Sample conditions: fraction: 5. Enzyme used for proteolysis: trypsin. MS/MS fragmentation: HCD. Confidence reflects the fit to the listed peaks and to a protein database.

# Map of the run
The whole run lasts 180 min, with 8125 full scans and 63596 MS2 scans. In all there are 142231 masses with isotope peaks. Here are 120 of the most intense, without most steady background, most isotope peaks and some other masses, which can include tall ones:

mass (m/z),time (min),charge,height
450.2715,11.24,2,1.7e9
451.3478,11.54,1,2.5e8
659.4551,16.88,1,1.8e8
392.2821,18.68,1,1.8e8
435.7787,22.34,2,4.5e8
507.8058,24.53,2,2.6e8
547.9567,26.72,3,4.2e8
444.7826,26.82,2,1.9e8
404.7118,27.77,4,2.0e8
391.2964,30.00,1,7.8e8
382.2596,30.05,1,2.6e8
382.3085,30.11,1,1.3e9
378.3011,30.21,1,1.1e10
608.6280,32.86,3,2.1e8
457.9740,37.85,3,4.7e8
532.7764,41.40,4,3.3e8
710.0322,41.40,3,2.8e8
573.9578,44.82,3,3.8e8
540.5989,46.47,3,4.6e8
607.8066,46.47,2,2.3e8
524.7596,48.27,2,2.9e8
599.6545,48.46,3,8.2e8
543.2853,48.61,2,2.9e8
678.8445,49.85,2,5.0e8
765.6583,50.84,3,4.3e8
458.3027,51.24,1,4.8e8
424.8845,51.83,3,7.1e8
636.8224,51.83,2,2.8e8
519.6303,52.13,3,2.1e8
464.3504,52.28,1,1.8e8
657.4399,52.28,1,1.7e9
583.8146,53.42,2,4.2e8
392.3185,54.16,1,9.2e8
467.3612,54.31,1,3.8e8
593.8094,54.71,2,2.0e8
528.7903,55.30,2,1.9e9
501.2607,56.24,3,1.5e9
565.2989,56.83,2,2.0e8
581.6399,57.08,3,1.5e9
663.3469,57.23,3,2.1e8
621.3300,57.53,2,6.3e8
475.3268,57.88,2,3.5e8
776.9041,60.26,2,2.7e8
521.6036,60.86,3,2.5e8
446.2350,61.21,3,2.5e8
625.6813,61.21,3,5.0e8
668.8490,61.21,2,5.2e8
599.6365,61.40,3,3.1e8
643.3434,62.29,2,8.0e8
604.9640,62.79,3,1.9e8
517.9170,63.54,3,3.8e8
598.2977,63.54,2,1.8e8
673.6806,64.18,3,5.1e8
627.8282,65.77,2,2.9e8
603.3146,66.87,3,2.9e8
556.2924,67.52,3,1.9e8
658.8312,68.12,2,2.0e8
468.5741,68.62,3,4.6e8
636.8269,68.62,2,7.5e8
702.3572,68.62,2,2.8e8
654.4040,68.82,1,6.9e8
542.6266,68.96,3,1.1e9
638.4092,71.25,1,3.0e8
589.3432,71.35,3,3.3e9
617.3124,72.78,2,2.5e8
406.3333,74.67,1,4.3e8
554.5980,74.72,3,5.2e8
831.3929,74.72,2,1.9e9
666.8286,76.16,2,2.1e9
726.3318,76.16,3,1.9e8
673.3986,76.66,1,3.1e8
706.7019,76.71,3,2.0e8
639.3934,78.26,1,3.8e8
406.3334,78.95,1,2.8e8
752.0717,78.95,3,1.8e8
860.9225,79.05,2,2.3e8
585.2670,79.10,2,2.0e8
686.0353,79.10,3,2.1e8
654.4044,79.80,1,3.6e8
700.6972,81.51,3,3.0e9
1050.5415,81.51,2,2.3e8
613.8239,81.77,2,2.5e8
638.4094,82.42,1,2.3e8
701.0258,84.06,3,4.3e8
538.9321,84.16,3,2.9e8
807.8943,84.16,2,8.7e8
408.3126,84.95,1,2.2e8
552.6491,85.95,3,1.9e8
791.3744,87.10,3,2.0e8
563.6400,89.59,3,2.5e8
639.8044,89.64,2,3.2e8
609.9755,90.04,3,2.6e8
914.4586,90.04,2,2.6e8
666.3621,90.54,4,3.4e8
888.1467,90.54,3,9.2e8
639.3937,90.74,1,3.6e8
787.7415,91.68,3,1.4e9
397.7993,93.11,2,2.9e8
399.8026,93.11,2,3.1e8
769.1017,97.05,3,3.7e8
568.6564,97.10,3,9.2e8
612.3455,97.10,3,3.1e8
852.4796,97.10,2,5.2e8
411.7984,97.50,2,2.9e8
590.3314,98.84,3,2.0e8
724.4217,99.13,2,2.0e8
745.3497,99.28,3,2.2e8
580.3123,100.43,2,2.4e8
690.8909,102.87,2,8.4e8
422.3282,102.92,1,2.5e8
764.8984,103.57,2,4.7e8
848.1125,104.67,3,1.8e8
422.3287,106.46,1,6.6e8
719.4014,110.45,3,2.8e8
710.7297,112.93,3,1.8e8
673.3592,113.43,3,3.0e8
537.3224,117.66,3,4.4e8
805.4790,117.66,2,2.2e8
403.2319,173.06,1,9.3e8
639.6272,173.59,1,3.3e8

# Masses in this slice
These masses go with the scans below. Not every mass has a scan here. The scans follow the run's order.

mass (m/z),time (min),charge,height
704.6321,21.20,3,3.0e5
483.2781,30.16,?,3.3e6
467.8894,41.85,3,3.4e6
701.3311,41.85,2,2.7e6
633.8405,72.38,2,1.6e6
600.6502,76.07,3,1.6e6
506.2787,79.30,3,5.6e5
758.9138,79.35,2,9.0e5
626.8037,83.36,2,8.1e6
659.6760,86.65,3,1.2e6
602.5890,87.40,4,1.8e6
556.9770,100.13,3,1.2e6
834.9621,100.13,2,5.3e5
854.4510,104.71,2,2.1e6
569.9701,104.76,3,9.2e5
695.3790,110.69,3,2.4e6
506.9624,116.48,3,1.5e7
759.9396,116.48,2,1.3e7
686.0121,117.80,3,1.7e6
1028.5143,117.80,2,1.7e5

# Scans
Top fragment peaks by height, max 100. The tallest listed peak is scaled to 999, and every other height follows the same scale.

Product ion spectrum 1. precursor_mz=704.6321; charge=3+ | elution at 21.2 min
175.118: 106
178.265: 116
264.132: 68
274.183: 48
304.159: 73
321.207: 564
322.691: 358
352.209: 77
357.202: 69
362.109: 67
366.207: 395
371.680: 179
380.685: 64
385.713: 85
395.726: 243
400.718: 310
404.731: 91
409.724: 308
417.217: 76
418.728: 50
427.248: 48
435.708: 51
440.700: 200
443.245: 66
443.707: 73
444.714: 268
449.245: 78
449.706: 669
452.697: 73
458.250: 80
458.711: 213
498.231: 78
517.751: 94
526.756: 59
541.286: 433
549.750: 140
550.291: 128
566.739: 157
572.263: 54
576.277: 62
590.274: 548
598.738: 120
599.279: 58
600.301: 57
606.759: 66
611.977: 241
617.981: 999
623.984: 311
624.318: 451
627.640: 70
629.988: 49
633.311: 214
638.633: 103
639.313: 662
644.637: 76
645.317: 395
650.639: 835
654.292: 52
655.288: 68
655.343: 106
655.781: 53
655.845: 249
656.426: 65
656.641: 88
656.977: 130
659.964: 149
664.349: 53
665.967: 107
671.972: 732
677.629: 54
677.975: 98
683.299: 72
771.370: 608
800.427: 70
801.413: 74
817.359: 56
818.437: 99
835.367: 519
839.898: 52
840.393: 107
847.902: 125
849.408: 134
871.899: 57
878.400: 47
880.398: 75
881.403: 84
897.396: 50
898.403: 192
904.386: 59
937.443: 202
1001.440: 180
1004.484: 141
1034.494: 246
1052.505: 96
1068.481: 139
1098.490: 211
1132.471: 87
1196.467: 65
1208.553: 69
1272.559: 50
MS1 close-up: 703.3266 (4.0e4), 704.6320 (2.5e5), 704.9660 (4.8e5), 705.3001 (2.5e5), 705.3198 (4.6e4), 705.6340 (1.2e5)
Annotation: prec-H3PO4+++ at 671.972 | b5-H2O++ at 449.706 | y7-CH4SO at 771.370 | b8-H3PO4++ at 590.274 | y7 at 835.367 | b4-H3PO4++ at 366.207 | b3-H3PO4++ at 322.691 | b5-H3PO4++ at 409.724 | b5++ at 458.711 | y10-H3PO4 at 1098.490 | b5-H2O at 898.403 | y9-H3PO4 at 1001.440 | b3++ at 371.680 | y10-CH4SO++ at 566.739 | y10-H3PO4++ at 549.750 | y10++ at 598.738 | y1 at 175.118 | b5-H3PO4 at 818.437 | y10-CH4SO at 1132.471 | b6-H3PO4++ at 458.250 | b6-H2O++ at 498.231 | y3 at 417.217 | y8-H3PO4++ at 452.697 | prec-CH4SO+++ at 683.299 | internal PPS(ph) at 362.109 | y10 at 1196.467 | y8-H3PO4 at 904.386 | y7-H2O at 817.359 | y12-H3PO4 at 1272.559
Call: (tmtpro)-RNS(ph)SSPPS(ph)PSSM(ox)NQR (high, 98%)

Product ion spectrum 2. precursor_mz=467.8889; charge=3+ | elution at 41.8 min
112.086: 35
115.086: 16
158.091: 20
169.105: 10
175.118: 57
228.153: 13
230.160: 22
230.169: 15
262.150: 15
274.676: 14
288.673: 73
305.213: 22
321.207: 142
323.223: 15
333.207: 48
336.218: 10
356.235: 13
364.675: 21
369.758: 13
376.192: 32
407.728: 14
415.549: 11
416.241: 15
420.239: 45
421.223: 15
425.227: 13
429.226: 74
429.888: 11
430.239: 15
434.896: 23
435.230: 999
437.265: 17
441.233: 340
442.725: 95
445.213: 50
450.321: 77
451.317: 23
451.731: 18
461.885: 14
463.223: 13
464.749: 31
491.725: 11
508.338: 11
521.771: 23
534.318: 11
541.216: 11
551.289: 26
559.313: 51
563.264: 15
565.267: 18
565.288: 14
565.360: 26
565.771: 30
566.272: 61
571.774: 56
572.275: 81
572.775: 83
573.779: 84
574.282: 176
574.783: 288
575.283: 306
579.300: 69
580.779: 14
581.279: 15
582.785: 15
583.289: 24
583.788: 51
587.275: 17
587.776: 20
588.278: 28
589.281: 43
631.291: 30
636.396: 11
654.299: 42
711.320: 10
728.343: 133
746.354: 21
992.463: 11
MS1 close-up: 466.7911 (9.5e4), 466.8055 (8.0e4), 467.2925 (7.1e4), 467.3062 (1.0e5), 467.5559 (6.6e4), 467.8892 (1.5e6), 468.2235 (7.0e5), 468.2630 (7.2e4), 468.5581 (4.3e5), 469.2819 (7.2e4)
Annotation: prec-H3PO4+++ at 435.230 | y6-H3PO4 at 728.343 | y7-H3PO4++ at 442.725 | b2++ at 288.673 | y1 at 175.118 | b2-NH3 at 559.313 | y4-H3PO4 at 445.213 | b1 at 420.239 | Imm-R-NH3 at 112.086 | y3 at 376.192 | b5-H3PO4++ at 464.749 | y5-H3PO4 at 631.291 | b6-H3PO4++ at 521.771 | tag ion at 305.213 | y6-H3PO4++ at 364.675 | y1-NH3 at 158.091 | y2 at 262.150 | b4++ at 430.239 | b7-H3PO4++ at 565.288 | prec-H2O+++ at 461.885
Call: (tmtpro)-DRPWS(ph)NSR (high, 98%)

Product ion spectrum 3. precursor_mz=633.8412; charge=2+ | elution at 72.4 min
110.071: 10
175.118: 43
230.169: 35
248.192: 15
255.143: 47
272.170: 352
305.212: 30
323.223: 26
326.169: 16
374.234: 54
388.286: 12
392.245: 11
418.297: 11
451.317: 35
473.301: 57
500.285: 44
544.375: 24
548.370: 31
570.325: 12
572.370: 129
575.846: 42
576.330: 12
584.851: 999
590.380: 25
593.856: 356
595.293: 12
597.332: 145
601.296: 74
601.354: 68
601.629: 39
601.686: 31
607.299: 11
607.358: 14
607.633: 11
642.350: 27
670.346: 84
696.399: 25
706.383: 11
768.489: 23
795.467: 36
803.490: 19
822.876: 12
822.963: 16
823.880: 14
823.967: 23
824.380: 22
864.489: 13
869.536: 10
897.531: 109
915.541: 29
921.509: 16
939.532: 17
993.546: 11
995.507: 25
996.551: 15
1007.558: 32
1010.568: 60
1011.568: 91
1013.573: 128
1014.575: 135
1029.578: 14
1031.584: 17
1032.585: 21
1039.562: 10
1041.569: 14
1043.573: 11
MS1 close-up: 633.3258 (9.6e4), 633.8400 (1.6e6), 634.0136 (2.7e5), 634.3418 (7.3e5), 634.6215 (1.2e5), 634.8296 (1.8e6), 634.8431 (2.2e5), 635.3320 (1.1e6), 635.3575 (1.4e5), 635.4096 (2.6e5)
Annotation: prec-H3PO4++ at 584.851 | y2 at 272.170 | y5 at 597.332 | b3-H3PO4 at 572.370 | b6-H3PO4 at 897.531 | b3 at 670.346 | b2-H3PO4 at 473.301 | y2-NH3 at 255.143 | y4 at 500.285 | y1 at 175.118 | y7 at 795.467 | tag ion at 305.212 | a3 at 642.350 | y6 at 696.399 | b6 at 995.507 | b5-H3PO4 at 768.489 | internal PVE at 326.169
Call: (tmtpro)-S(ph)VVPVEPR (high, 99%)

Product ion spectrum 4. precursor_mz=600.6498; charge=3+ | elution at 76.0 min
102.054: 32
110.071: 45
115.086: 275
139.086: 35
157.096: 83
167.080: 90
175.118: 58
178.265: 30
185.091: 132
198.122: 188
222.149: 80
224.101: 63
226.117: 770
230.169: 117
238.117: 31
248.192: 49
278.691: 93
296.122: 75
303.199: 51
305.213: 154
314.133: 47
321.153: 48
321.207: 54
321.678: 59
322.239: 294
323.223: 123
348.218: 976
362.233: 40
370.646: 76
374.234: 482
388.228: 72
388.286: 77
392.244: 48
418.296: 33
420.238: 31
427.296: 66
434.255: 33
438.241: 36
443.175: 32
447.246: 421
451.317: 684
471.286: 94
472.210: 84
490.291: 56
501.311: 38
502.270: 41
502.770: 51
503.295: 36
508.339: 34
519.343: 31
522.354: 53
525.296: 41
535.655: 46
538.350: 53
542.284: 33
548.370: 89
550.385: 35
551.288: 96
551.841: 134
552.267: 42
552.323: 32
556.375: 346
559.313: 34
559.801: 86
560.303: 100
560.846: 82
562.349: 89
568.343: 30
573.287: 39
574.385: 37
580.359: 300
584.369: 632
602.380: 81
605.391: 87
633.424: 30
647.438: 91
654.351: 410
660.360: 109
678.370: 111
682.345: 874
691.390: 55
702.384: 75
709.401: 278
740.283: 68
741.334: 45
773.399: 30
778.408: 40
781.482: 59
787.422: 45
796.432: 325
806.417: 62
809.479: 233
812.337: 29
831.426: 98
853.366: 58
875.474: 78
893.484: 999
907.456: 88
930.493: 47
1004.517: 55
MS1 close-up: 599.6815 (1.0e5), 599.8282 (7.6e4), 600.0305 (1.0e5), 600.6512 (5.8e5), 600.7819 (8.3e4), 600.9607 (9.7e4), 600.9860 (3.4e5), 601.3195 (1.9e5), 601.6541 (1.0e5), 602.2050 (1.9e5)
Annotation: y5 at 893.484 | b3 at 682.345 | internal PQ at 226.117 | y1 at 451.317 | b3-H3PO4 at 584.369 | y5++ at 447.246 | a3 at 654.351 | y4 at 796.432 | y2 at 580.359 | y3 at 709.401 | b5-H3PO4 at 809.479 | internal PQ-CO at 198.122 | tag ion at 305.213 | internal PS at 185.091 | y7++ M+1 at 560.303 | y7-NH3++ at 551.288 | b2-H3PO4 at 471.286 | internal PS-H2O at 167.080 | y2-H2O at 562.349 | b5 at 907.456 | y7++ at 559.801 | b1 at 472.210 | internal PS-CO at 157.096 | y5-H2O at 875.474 | internal PSE-H2O at 296.122 | b6 at 1004.517 | y3-H2O at 691.390 | y6-H2O++ M+1 at 502.770 | internal PSE at 314.133 | y6-H2O++ at 502.270 | y5-H2O++ at 438.241 | internal PSEE at 443.175 | Imm-E at 102.054
Call: (tmtpro)-S(ph)PLPQPSEEK(tmtpro) (high, 98%)

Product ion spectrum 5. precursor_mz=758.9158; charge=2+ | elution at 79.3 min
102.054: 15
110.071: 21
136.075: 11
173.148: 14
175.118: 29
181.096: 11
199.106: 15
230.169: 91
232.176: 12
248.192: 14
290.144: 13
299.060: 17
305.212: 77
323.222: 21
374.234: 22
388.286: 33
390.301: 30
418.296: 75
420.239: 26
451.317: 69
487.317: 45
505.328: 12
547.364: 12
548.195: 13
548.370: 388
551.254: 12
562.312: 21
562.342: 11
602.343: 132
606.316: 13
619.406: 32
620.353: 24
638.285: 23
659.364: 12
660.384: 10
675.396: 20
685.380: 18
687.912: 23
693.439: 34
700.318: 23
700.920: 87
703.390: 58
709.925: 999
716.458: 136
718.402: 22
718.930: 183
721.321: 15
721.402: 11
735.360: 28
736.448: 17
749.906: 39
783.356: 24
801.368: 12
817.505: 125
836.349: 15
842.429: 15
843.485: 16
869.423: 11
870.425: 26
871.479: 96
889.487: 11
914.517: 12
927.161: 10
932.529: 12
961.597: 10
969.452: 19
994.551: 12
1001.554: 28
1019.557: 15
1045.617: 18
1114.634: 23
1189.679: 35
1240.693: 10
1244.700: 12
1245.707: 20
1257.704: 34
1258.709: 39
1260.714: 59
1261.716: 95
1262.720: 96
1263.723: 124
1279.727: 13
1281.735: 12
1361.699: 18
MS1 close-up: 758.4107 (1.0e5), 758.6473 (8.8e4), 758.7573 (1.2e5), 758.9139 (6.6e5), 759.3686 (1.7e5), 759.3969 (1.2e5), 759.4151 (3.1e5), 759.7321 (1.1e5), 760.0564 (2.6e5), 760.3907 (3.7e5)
Annotation: prec-H3PO4++ at 709.925 | y2 at 548.370 | y4 at 716.458 | b3-H3PO4 at 602.343 | y5 at 817.505 | b6-H3PO4 at 871.479 | tag ion at 305.212 | b1 at 418.296 | y1 at 451.317 | b4-H3PO4 at 703.390 | b2-H3PO4 at 487.317 | prec-H2O++ at 749.906 | y3 at 619.406 | a1 at 390.301 | y7-H3PO4 at 1001.554 | b4-H2O at 783.356 | b3 at 700.318 | b6 at 969.452 | internal TP at 199.106 | y6 at 932.529 | b4 at 801.368 | y6-H2O at 914.517 | internal TP-H2O at 181.096
Call: (tmtpro)-LS(ph)DTPAPK(tmtpro) (high, 98%)

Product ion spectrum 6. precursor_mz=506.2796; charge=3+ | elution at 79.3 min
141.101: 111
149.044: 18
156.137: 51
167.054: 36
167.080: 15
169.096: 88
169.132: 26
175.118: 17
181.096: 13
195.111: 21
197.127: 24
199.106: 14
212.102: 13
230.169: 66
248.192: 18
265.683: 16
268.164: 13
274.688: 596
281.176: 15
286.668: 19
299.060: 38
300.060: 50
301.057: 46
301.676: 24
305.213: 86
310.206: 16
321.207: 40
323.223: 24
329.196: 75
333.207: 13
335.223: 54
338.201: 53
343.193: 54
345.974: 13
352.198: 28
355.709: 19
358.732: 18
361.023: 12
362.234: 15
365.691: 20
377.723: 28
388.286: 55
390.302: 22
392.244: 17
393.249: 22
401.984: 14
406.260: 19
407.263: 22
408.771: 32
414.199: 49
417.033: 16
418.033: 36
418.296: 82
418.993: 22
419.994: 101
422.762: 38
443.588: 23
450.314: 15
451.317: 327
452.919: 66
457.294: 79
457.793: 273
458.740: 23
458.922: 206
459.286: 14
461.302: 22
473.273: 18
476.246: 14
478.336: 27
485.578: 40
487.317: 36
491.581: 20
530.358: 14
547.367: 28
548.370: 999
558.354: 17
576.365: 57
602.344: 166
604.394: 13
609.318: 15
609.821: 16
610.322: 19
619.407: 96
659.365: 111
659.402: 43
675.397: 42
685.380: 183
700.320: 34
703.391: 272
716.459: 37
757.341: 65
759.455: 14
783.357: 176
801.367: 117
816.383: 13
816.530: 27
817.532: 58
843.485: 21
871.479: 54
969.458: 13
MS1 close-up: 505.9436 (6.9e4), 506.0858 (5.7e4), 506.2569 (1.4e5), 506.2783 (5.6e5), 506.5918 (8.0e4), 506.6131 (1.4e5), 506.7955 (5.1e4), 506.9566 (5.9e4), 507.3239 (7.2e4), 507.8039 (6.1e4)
The same neutral mass as scan 5, in a different charge state and at about the same time. The peaks in common include that scan's b1, b3, b4, b6, y1, y2, y3 and y4.
Annotation: y2 at 548.370 | y2++ at 274.688 | y1 at 451.317 | b4-H3PO4 at 703.391 | b4-H2O at 783.357 | b3-H3PO4 at 602.344 | b4 at 801.367 | internal PA-CO at 141.101 | y3 at 619.407 | internal PA at 169.096 | tag ion at 305.213 | b1 at 418.296 | b6-H3PO4 at 871.479 | y4 at 716.459 | b2-H3PO4 at 487.317 | b3 at 700.320 | a1 at 390.302 | y4++ at 358.732 | y3++ at 310.206 | y2-H2O at 530.358 | internal TP at 199.106 | b6 at 969.458 | internal TP-H2O at 181.096
Call: (tmtpro)-LS(ph)DTPAPK(tmtpro) (high, 99%)

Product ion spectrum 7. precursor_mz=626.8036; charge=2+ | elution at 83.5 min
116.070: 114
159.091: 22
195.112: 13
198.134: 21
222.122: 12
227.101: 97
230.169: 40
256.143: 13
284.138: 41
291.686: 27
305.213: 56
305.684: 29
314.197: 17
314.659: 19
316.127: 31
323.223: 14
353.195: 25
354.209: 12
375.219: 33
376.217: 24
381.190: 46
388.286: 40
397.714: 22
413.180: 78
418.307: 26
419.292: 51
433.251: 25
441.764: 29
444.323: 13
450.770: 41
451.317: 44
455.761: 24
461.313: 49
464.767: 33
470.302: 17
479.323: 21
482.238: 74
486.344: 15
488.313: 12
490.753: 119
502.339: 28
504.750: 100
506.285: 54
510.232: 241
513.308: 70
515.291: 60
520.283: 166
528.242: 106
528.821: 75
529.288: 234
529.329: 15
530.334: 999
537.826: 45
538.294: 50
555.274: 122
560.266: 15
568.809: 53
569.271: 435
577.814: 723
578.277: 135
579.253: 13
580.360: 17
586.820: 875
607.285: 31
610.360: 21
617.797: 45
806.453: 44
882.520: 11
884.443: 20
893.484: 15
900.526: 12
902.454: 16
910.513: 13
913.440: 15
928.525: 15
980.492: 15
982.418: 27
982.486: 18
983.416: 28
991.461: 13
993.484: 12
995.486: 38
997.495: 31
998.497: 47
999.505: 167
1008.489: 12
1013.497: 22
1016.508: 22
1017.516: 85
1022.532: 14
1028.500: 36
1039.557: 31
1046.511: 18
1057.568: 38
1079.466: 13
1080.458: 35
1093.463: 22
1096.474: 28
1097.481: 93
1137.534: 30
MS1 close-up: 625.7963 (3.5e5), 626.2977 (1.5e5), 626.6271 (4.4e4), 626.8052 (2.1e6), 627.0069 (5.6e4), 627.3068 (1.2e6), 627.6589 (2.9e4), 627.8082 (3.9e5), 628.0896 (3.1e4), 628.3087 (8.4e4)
Annotation: b2-H3PO4 at 530.334 | prec-H3PO4++ at 577.814 | b6++ at 569.271 | y4-H2O at 510.232 | b6-H3PO4++ at 520.283 | y1 at 116.070 | y4 at 528.242 | b5++ at 504.750 | y2-H2O at 227.101 | y3-H2O at 413.180 | tag ion at 305.213 | b1 at 461.313 | internal PPW at 381.190 | prec-H2O++ at 617.797 | internal PW at 284.138 | y5-H2O at 607.285 | internal WE at 316.127 | b6-H3PO4 at 1039.557 | b6 at 1137.534 | b5-H3PO4++ at 455.761 | Imm-W at 159.091 | b6-H2O++ at 560.266 | a5 at 980.492 | internal PW-CO at 256.143 | internal PP at 195.112 | b5-NH3 at 991.461 | b5-H3PO4 at 910.513 | b5 at 1008.489
Call: (tmtpro)-RS(ph)PPWEP (high, 98%)

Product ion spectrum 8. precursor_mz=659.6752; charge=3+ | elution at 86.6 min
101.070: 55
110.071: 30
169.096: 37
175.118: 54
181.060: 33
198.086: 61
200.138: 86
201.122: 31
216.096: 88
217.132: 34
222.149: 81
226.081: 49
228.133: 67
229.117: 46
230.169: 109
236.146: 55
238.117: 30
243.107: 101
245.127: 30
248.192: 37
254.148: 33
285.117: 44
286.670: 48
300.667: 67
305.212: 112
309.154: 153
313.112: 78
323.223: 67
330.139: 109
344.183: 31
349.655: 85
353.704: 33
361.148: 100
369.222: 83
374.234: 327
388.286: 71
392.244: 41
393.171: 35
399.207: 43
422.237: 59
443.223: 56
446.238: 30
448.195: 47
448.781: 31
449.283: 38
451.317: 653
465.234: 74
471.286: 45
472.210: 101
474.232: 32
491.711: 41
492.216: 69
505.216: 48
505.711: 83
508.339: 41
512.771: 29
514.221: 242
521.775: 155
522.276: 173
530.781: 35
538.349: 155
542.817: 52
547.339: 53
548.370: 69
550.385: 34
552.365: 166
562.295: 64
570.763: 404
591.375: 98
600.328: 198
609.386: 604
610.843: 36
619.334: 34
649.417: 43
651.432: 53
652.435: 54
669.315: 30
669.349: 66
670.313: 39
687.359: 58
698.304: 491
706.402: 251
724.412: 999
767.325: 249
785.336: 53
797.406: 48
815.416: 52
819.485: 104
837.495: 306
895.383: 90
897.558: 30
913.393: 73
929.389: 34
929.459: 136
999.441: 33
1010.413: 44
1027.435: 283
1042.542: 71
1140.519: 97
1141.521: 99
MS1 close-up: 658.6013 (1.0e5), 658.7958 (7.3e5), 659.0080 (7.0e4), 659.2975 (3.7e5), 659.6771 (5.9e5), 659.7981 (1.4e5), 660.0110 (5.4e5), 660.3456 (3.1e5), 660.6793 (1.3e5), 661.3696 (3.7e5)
Annotation: y4 at 724.412 | y1 at 451.317 | y3 at 609.386 | b3 at 698.304 | y5 at 837.495 | b6 at 1027.435 | y4-H2O at 706.402 | b4-H2O at 767.325 | b3-H3PO4 at 600.328 | y2 at 552.365 | b6-H3PO4 at 929.459 | tag ion at 305.212 | internal SQN at 330.139 | y5-H2O at 819.485 | b1 at 472.210 | internal QN at 243.107 | b7 M+1 at 1141.521 | y3-H2O at 591.375 | b7 at 1140.519 | b5-H2O at 895.383 | internal SQ at 216.096 | internal NL-CO at 200.138 | b5 at 913.393 | b7-H3PO4 at 1042.542 | internal NL at 228.133 | internal SQ-H2O at 198.086 | b4-H3PO4 at 687.359 | internal SQNL at 443.223 | Imm-Q at 101.070 | b4 at 785.336 | b5-H3PO4 at 815.416 | internal ID at 229.117 | b2-H3PO4 at 471.286 | b6-NH3 at 1010.413 | a3 at 670.313 | a6 at 999.441 | y4-H2O++ at 353.704 | internal ID-CO at 201.122 | internal PESQNL at 669.315
Call: (tmtpro)-S(ph)PESQNLIDGTK(tmtpro) (high, 99%)

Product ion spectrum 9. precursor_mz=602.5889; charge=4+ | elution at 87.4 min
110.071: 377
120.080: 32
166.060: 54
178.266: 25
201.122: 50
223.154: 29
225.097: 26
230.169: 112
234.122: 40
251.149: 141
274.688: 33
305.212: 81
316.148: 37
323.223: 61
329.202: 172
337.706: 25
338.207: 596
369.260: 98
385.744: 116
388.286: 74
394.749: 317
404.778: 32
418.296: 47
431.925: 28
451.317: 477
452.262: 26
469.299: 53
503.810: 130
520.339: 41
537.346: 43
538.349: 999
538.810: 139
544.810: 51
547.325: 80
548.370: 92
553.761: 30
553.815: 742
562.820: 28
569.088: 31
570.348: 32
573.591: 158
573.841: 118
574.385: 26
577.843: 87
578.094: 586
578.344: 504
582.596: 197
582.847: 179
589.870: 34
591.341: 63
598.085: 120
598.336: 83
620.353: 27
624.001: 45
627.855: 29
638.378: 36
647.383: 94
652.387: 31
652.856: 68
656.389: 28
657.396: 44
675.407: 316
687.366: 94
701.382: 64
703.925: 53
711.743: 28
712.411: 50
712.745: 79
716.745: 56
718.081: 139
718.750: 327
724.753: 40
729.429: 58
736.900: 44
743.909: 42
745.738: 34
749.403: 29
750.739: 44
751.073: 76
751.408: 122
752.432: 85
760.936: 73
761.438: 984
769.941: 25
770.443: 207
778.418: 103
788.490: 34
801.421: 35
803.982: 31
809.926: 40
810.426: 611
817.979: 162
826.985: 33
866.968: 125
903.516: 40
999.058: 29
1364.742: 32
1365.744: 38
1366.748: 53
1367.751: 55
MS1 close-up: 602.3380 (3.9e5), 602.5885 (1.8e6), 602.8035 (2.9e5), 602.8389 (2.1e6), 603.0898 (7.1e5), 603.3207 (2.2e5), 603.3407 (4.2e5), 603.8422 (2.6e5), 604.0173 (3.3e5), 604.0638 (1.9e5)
Annotation: y2 at 538.349 | b9-H3PO4++ at 761.438 | b9++ at 810.426 | y3++ at 338.207 | prec-H3PO4++++ at 578.094 | prec-H3PO4++++ M+1 at 578.344 | y1 at 451.317 | Imm-H at 110.071 | y4++ at 394.749 | y3 at 675.407 | y3-H2O++ at 329.202 | b10-H3PO4++ at 817.979 | internal IH at 251.149 | b4-H3PO4++ at 503.810 | b10++ at 866.968 | y11-H3PO4++ at 751.408 | prec-H2O++++ at 598.085 | y4-H2O++ at 385.744 | b1++ at 369.260 | b7-H2O++ at 687.366 | b7-H3PO4++ at 647.383 | prec-NH3++++ at 598.336 | tag ion at 305.212 | b5-H3PO4++ at 547.325 | b6++ at 652.856 | b3++ at 469.299 | b8-H3PO4++ at 703.925 | internal SL at 201.122 | b11+++ at 624.001 | y3-H2O at 657.396 | b8-H2O++ at 743.909 | y2-H2O at 520.339 | y5 at 903.516 | internal SLD at 316.148 | b9-H2O++ at 801.421 | y4 at 788.490 | b2++ at 404.778 | internal IH-CO at 223.154 | y5++ at 452.262 | internal HS at 225.097
Call: (tmtpro)-K(tmtpro)AES(ph)SLSLDIHSK(tmtpro) (high, 98%)

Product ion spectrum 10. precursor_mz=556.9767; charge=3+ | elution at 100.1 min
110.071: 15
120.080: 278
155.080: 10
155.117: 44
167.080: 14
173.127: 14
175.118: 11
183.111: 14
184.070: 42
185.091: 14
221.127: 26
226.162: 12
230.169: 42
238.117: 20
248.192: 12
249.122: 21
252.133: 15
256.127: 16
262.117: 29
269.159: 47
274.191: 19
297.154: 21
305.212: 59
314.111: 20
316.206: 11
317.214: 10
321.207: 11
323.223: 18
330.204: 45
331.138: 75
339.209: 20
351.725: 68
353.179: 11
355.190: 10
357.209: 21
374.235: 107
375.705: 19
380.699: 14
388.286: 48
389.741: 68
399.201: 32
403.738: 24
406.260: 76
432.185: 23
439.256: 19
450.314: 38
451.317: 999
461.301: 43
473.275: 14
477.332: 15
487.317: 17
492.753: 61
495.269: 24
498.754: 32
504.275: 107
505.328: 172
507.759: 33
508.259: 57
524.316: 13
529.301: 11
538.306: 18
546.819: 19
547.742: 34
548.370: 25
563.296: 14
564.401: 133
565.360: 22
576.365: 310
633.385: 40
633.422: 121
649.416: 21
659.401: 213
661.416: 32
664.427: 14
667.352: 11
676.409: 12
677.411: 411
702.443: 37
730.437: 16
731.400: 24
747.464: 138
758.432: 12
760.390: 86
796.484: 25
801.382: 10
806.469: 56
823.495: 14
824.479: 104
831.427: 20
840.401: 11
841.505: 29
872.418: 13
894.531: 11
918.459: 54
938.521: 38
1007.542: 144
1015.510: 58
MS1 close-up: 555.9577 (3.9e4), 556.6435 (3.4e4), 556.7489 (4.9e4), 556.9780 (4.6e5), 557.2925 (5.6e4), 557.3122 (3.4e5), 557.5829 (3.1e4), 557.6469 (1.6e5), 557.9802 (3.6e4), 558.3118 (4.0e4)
Annotation: y1 at 451.317 | b4 at 677.411 | b3 at 576.365 | Imm-F at 120.080 | b4-H2O at 659.401 | b2 at 505.328 | b7-H3PO4 at 1007.542 | y4-H3PO4 at 747.464 | y2 at 564.401 | y3-H3PO4 at 633.422 | y4-H3PO4++ at 374.235 | b5 at 824.479 | b1 at 406.260 | tag ion at 305.212 | b5-H2O at 806.469 | b6 at 938.521 | internal FN at 262.117 | internal TF-CO at 221.127 | a5 at 796.484 | a3 at 548.370 | y3 at 731.400 | a4 at 649.416 | internal TF at 249.122 | y2-NH3++ at 274.191 | b2-H2O at 487.317 | a2 at 477.332 | prec-H3PO4+++ at 524.316 | y1++ at 226.162 | y5-H3PO4 at 894.531 | y3-H3PO4++ at 317.214
Call: (tmtpro)-TVATFNS(ph)IK(tmtpro) (high, 99%)

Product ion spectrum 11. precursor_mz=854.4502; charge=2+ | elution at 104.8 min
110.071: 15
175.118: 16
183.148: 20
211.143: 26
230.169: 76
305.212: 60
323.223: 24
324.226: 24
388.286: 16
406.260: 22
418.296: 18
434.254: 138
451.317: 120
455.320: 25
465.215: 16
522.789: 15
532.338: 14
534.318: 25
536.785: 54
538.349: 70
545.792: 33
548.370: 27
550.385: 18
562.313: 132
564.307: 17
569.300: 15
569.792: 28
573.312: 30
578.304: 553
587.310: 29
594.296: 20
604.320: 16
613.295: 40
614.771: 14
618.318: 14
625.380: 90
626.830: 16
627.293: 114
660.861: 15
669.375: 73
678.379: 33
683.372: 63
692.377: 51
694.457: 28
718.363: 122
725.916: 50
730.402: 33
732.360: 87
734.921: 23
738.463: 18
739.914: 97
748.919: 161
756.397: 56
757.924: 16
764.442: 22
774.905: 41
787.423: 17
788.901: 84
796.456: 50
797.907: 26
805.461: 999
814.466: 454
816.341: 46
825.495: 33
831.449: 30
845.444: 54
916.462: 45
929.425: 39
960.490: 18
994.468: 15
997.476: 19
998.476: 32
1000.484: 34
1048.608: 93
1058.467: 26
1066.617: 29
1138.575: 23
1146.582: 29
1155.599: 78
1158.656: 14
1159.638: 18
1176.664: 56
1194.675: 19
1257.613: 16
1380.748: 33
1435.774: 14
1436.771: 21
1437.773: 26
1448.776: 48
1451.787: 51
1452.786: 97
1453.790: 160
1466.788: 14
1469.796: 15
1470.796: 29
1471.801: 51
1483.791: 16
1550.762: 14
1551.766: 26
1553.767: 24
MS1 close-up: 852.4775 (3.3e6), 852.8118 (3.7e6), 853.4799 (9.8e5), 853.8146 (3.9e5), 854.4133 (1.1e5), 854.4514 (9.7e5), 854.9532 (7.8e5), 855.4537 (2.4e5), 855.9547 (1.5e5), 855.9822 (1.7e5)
Annotation: prec-H3PO4++ at 805.461 | b8-H3PO4++ at 578.304 | b1 at 434.254 | b2 at 562.313 | b8++ at 627.293 | b11-H3PO4++ at 739.914 | y10-H3PO4 at 1048.608 | b10++ at 732.360 | b11++ at 788.901 | b8-H3PO4 at 1155.599 | b10-H3PO4++ at 683.372 | tag ion at 305.212 | y11-H3PO4 at 1176.664 | prec-H2O++ at 845.444 | b7++ at 536.785 | b6 at 916.462 | b4 at 730.402 | y10 at 1146.582 | y6-H3PO4 at 694.457 | internal PL at 211.143 | a2 at 534.318 | y4 at 455.320 | internal PLL at 324.226 | a1 at 406.260 | internal PL-CO at 183.148 | y8-H2O at 960.490 | b5 at 787.423 | y11-NH3 at 1257.613 | b9-H3PO4++ at 626.830 | y5-H2O at 618.318
Call: (tmtpro)-EQPAGERT(ph)PLLL (high, 99%)

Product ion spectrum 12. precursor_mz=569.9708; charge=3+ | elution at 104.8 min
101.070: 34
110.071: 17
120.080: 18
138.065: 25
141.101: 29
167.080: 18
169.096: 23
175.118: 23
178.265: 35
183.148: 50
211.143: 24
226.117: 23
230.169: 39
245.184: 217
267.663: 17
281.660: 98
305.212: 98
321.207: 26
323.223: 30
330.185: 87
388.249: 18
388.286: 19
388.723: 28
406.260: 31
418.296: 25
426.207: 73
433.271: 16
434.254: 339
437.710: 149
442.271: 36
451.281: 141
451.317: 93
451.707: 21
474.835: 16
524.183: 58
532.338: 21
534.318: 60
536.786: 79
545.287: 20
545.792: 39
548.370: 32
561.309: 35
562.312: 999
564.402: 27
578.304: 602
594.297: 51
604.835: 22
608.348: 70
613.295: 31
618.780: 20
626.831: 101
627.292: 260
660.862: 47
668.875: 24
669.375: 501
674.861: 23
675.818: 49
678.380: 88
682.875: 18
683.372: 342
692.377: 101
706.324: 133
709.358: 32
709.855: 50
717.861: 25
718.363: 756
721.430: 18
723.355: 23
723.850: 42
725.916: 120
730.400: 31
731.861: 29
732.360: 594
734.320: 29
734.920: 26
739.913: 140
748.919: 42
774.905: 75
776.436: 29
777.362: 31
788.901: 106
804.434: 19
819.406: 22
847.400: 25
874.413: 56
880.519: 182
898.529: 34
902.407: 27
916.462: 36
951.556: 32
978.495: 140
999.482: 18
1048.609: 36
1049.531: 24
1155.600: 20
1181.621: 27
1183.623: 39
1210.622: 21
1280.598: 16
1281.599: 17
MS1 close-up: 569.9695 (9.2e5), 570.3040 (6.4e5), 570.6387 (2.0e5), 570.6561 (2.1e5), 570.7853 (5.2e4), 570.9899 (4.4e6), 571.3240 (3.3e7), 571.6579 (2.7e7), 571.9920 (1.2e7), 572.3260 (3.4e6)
Same neutral mass as scan 11, at another charge and at about the same time. Shared peaks include that scan's b1, b2, b4, b6, b7++, b8++, b10++ and b11++.
Annotation: b2 at 562.312 | b8-H3PO4++ at 578.304 | b10++ at 732.360 | b10-H3PO4++ at 683.372 | b1 at 434.254 | b8++ at 627.292 | y2 at 245.184 | y8-H3PO4 at 880.519 | b11-H3PO4++ at 739.913 | y8 at 978.495 | b11++ at 788.901 | b9-H3PO4++ at 626.831 | tag ion at 305.212 | b7++ at 536.786 | a2 at 534.318 | internal GERT(ph) at 524.183 | internal PL-CO at 183.148 | b9++ at 675.818 | b10-NH3++ at 723.850 | y10-H3PO4 at 1048.609 | b6 at 916.462 | Imm-Q at 101.070 | y9-H3PO4 at 951.556 | a1 at 406.260 | b4 at 730.400 | internal PA-CO at 141.101 | y9 at 1049.531 | internal PL at 211.143 | internal QP at 226.117 | b10-H2O++ at 723.355 | internal PA at 169.096 | b8-NH3++ at 618.780 | b2-NH3 at 545.287 | b8-H3PO4 at 1155.600
Call: (tmtpro)-EQPAGERT(ph)PLLL (high, 99%)

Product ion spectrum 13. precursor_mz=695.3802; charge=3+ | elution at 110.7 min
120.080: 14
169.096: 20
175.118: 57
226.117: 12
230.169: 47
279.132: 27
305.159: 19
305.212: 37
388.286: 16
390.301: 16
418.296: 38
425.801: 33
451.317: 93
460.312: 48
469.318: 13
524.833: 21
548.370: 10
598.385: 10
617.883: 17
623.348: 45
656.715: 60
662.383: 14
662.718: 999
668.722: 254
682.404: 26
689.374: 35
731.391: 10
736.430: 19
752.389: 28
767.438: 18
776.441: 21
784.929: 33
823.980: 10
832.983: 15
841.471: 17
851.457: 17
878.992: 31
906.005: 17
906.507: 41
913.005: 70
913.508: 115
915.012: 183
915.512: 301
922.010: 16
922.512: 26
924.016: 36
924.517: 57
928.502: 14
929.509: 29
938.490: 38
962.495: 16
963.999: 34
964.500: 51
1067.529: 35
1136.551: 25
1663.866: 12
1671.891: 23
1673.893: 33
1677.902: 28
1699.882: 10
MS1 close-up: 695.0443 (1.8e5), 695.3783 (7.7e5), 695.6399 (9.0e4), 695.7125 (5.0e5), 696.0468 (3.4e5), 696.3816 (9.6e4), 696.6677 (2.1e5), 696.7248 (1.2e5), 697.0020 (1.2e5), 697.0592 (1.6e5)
Annotation: prec-H3PO4+++ at 662.718 | y1 at 175.118 | b3-H3PO4++ at 460.312 | y5 at 623.348 | y8 at 938.490 | b1 at 418.296 | tag ion at 305.212 | y9 at 1067.529 | prec-H2O+++ at 689.374 | y11-H3PO4++ at 784.929 | b2++ at 425.801 | y6 at 752.389 | b7-H3PO4++ at 682.404 | y10-H3PO4 at 1136.551 | b9-H3PO4++ at 776.441 | b4-H3PO4++ at 524.833 | y2-NH3 at 305.159 | b6-H3PO4++ at 617.883 | y7 at 851.457 | a1 at 390.301 | b10-H3PO4++ at 832.983 | Imm-F at 120.080 | b7++ at 731.391
Call: (tmtpro)-LK(tmtpro)S(ph)ESVETSLFR (high, 99%)

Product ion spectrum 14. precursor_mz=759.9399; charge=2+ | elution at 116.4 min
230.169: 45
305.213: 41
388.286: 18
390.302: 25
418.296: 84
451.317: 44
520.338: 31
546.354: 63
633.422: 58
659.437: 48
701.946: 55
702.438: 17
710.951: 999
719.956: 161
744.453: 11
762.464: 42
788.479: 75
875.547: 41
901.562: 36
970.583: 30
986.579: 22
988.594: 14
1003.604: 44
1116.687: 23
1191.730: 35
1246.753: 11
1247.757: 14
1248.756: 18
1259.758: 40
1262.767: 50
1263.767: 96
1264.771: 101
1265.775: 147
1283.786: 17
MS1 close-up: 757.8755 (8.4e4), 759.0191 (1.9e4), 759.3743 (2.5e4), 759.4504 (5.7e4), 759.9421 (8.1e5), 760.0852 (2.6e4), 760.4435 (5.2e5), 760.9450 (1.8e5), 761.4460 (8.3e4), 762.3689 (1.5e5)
Annotation: prec-H3PO4++ at 710.951 | b1 at 418.296 | b4 at 788.479 | b2 at 546.354 | y3-H3PO4 at 633.422 | b3 at 659.437 | y1 at 451.317 | y6-H3PO4 at 1003.604 | y4-H3PO4 at 762.464 | tag ion at 305.213 | y5-H3PO4 at 875.547 | b5 at 901.562 | y2-H3PO4 at 520.338 | b6-H3PO4 at 970.583 | a1 at 390.302
Call: (tmtpro)-LQLELS(ph)K(tmtpro) (high, 99%)

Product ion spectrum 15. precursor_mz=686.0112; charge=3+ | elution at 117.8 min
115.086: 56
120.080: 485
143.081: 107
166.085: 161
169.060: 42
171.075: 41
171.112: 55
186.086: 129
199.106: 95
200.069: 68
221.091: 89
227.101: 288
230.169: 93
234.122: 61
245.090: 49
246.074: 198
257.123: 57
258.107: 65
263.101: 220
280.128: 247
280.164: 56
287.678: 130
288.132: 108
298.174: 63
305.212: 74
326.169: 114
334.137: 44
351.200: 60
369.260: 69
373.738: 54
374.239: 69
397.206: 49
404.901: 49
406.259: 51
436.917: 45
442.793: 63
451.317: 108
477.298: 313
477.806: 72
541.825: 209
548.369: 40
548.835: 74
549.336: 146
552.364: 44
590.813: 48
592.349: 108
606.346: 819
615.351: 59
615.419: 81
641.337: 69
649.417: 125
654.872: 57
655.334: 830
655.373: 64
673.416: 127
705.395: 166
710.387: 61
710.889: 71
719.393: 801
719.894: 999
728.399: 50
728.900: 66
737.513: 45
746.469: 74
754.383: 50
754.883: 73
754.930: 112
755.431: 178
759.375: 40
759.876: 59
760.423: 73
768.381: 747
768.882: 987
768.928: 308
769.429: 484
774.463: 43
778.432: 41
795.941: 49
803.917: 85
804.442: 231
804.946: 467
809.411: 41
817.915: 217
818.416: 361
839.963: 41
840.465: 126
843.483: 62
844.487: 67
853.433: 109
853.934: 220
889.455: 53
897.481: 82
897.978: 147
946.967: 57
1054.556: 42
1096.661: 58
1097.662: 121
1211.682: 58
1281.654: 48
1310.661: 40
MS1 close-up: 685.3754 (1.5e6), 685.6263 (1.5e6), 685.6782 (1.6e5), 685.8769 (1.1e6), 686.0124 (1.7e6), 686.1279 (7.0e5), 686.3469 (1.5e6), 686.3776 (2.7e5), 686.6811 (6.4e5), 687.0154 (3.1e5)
Annotation: b7-H3PO4++ M+1 at 719.894 | b7++ M+1 at 768.882 | b5++ at 655.334 | b5-H3PO4++ at 606.346 | b7-H3PO4++ at 719.393 | b7++ at 768.381 | Imm-F at 120.080 | b8-H3PO4++ M+1 at 769.429 | b8++ M+1 at 818.416 | b8-H3PO4++ at 768.928 | internal EP at 227.101 | y2 at 280.128 | b9-H3PO4++ at 804.442 | b9++ M+1 at 853.934 | y2-NH3 at 263.101 | b8++ at 817.915 | b4-H3PO4++ at 541.825 | y1 at 166.085 | internal AN at 186.086 | internal PEV at 326.169 | b9++ at 853.433 | internal AA at 143.081 | internal EP-CO at 199.106 | tag ion at 305.212 | b1++ at 369.260 | b6-H3PO4++ M+1 at 655.373 | b2++ at 442.793 | b7-H2O++ M+1 at 759.876 | b5-H3PO4 at 1211.682 | b6-H3PO4++ at 654.872 | internal AAN at 257.123 | internal AA-CO at 115.086 | internal VA at 171.112 | internal PEVA at 397.206 | b4++ at 590.813 | b1 at 737.513 | y3-NH3 at 334.137 | b10-H3PO4++ at 839.963 | b7-H2O++ at 759.375
Call: (tmtpro)-K(tmtpro)FS(ph)EEPEVAANF (high, 99%)

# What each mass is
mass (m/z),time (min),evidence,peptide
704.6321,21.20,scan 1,(tmtpro)-RNS(ph)SSPPS(ph)PSSM(ox)NQR
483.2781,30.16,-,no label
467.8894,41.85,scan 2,(tmtpro)-DRPWS(ph)NSR
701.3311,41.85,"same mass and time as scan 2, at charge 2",(tmtpro)-DRPWS(ph)NSR
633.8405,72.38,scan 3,(tmtpro)-S(ph)VVPVEPR
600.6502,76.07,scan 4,(tmtpro)-S(ph)PLPQPSEEK(tmtpro)
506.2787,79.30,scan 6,(tmtpro)-LS(ph)DTPAPK(tmtpro)
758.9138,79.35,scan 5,(tmtpro)-LS(ph)DTPAPK(tmtpro)
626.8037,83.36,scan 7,(tmtpro)-RS(ph)PPWEP
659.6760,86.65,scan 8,(tmtpro)-S(ph)PESQNLIDGTK(tmtpro)
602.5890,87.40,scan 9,(tmtpro)-K(tmtpro)AES(ph)SLSLDIHSK(tmtpro)
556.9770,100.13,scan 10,(tmtpro)-TVATFNS(ph)IK(tmtpro)
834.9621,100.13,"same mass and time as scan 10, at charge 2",(tmtpro)-TVATFNS(ph)IK(tmtpro)
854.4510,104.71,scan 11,(tmtpro)-EQPAGERT(ph)PLLL
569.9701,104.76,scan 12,(tmtpro)-EQPAGERT(ph)PLLL
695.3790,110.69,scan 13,(tmtpro)-LK(tmtpro)S(ph)ESVETSLFR
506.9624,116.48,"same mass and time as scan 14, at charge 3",(tmtpro)-LQLELS(ph)K(tmtpro)
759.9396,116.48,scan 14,(tmtpro)-LQLELS(ph)K(tmtpro)
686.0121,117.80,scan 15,(tmtpro)-K(tmtpro)FS(ph)EEPEVAANF
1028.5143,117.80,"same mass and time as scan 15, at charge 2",(tmtpro)-K(tmtpro)FS(ph)EEPEVAANF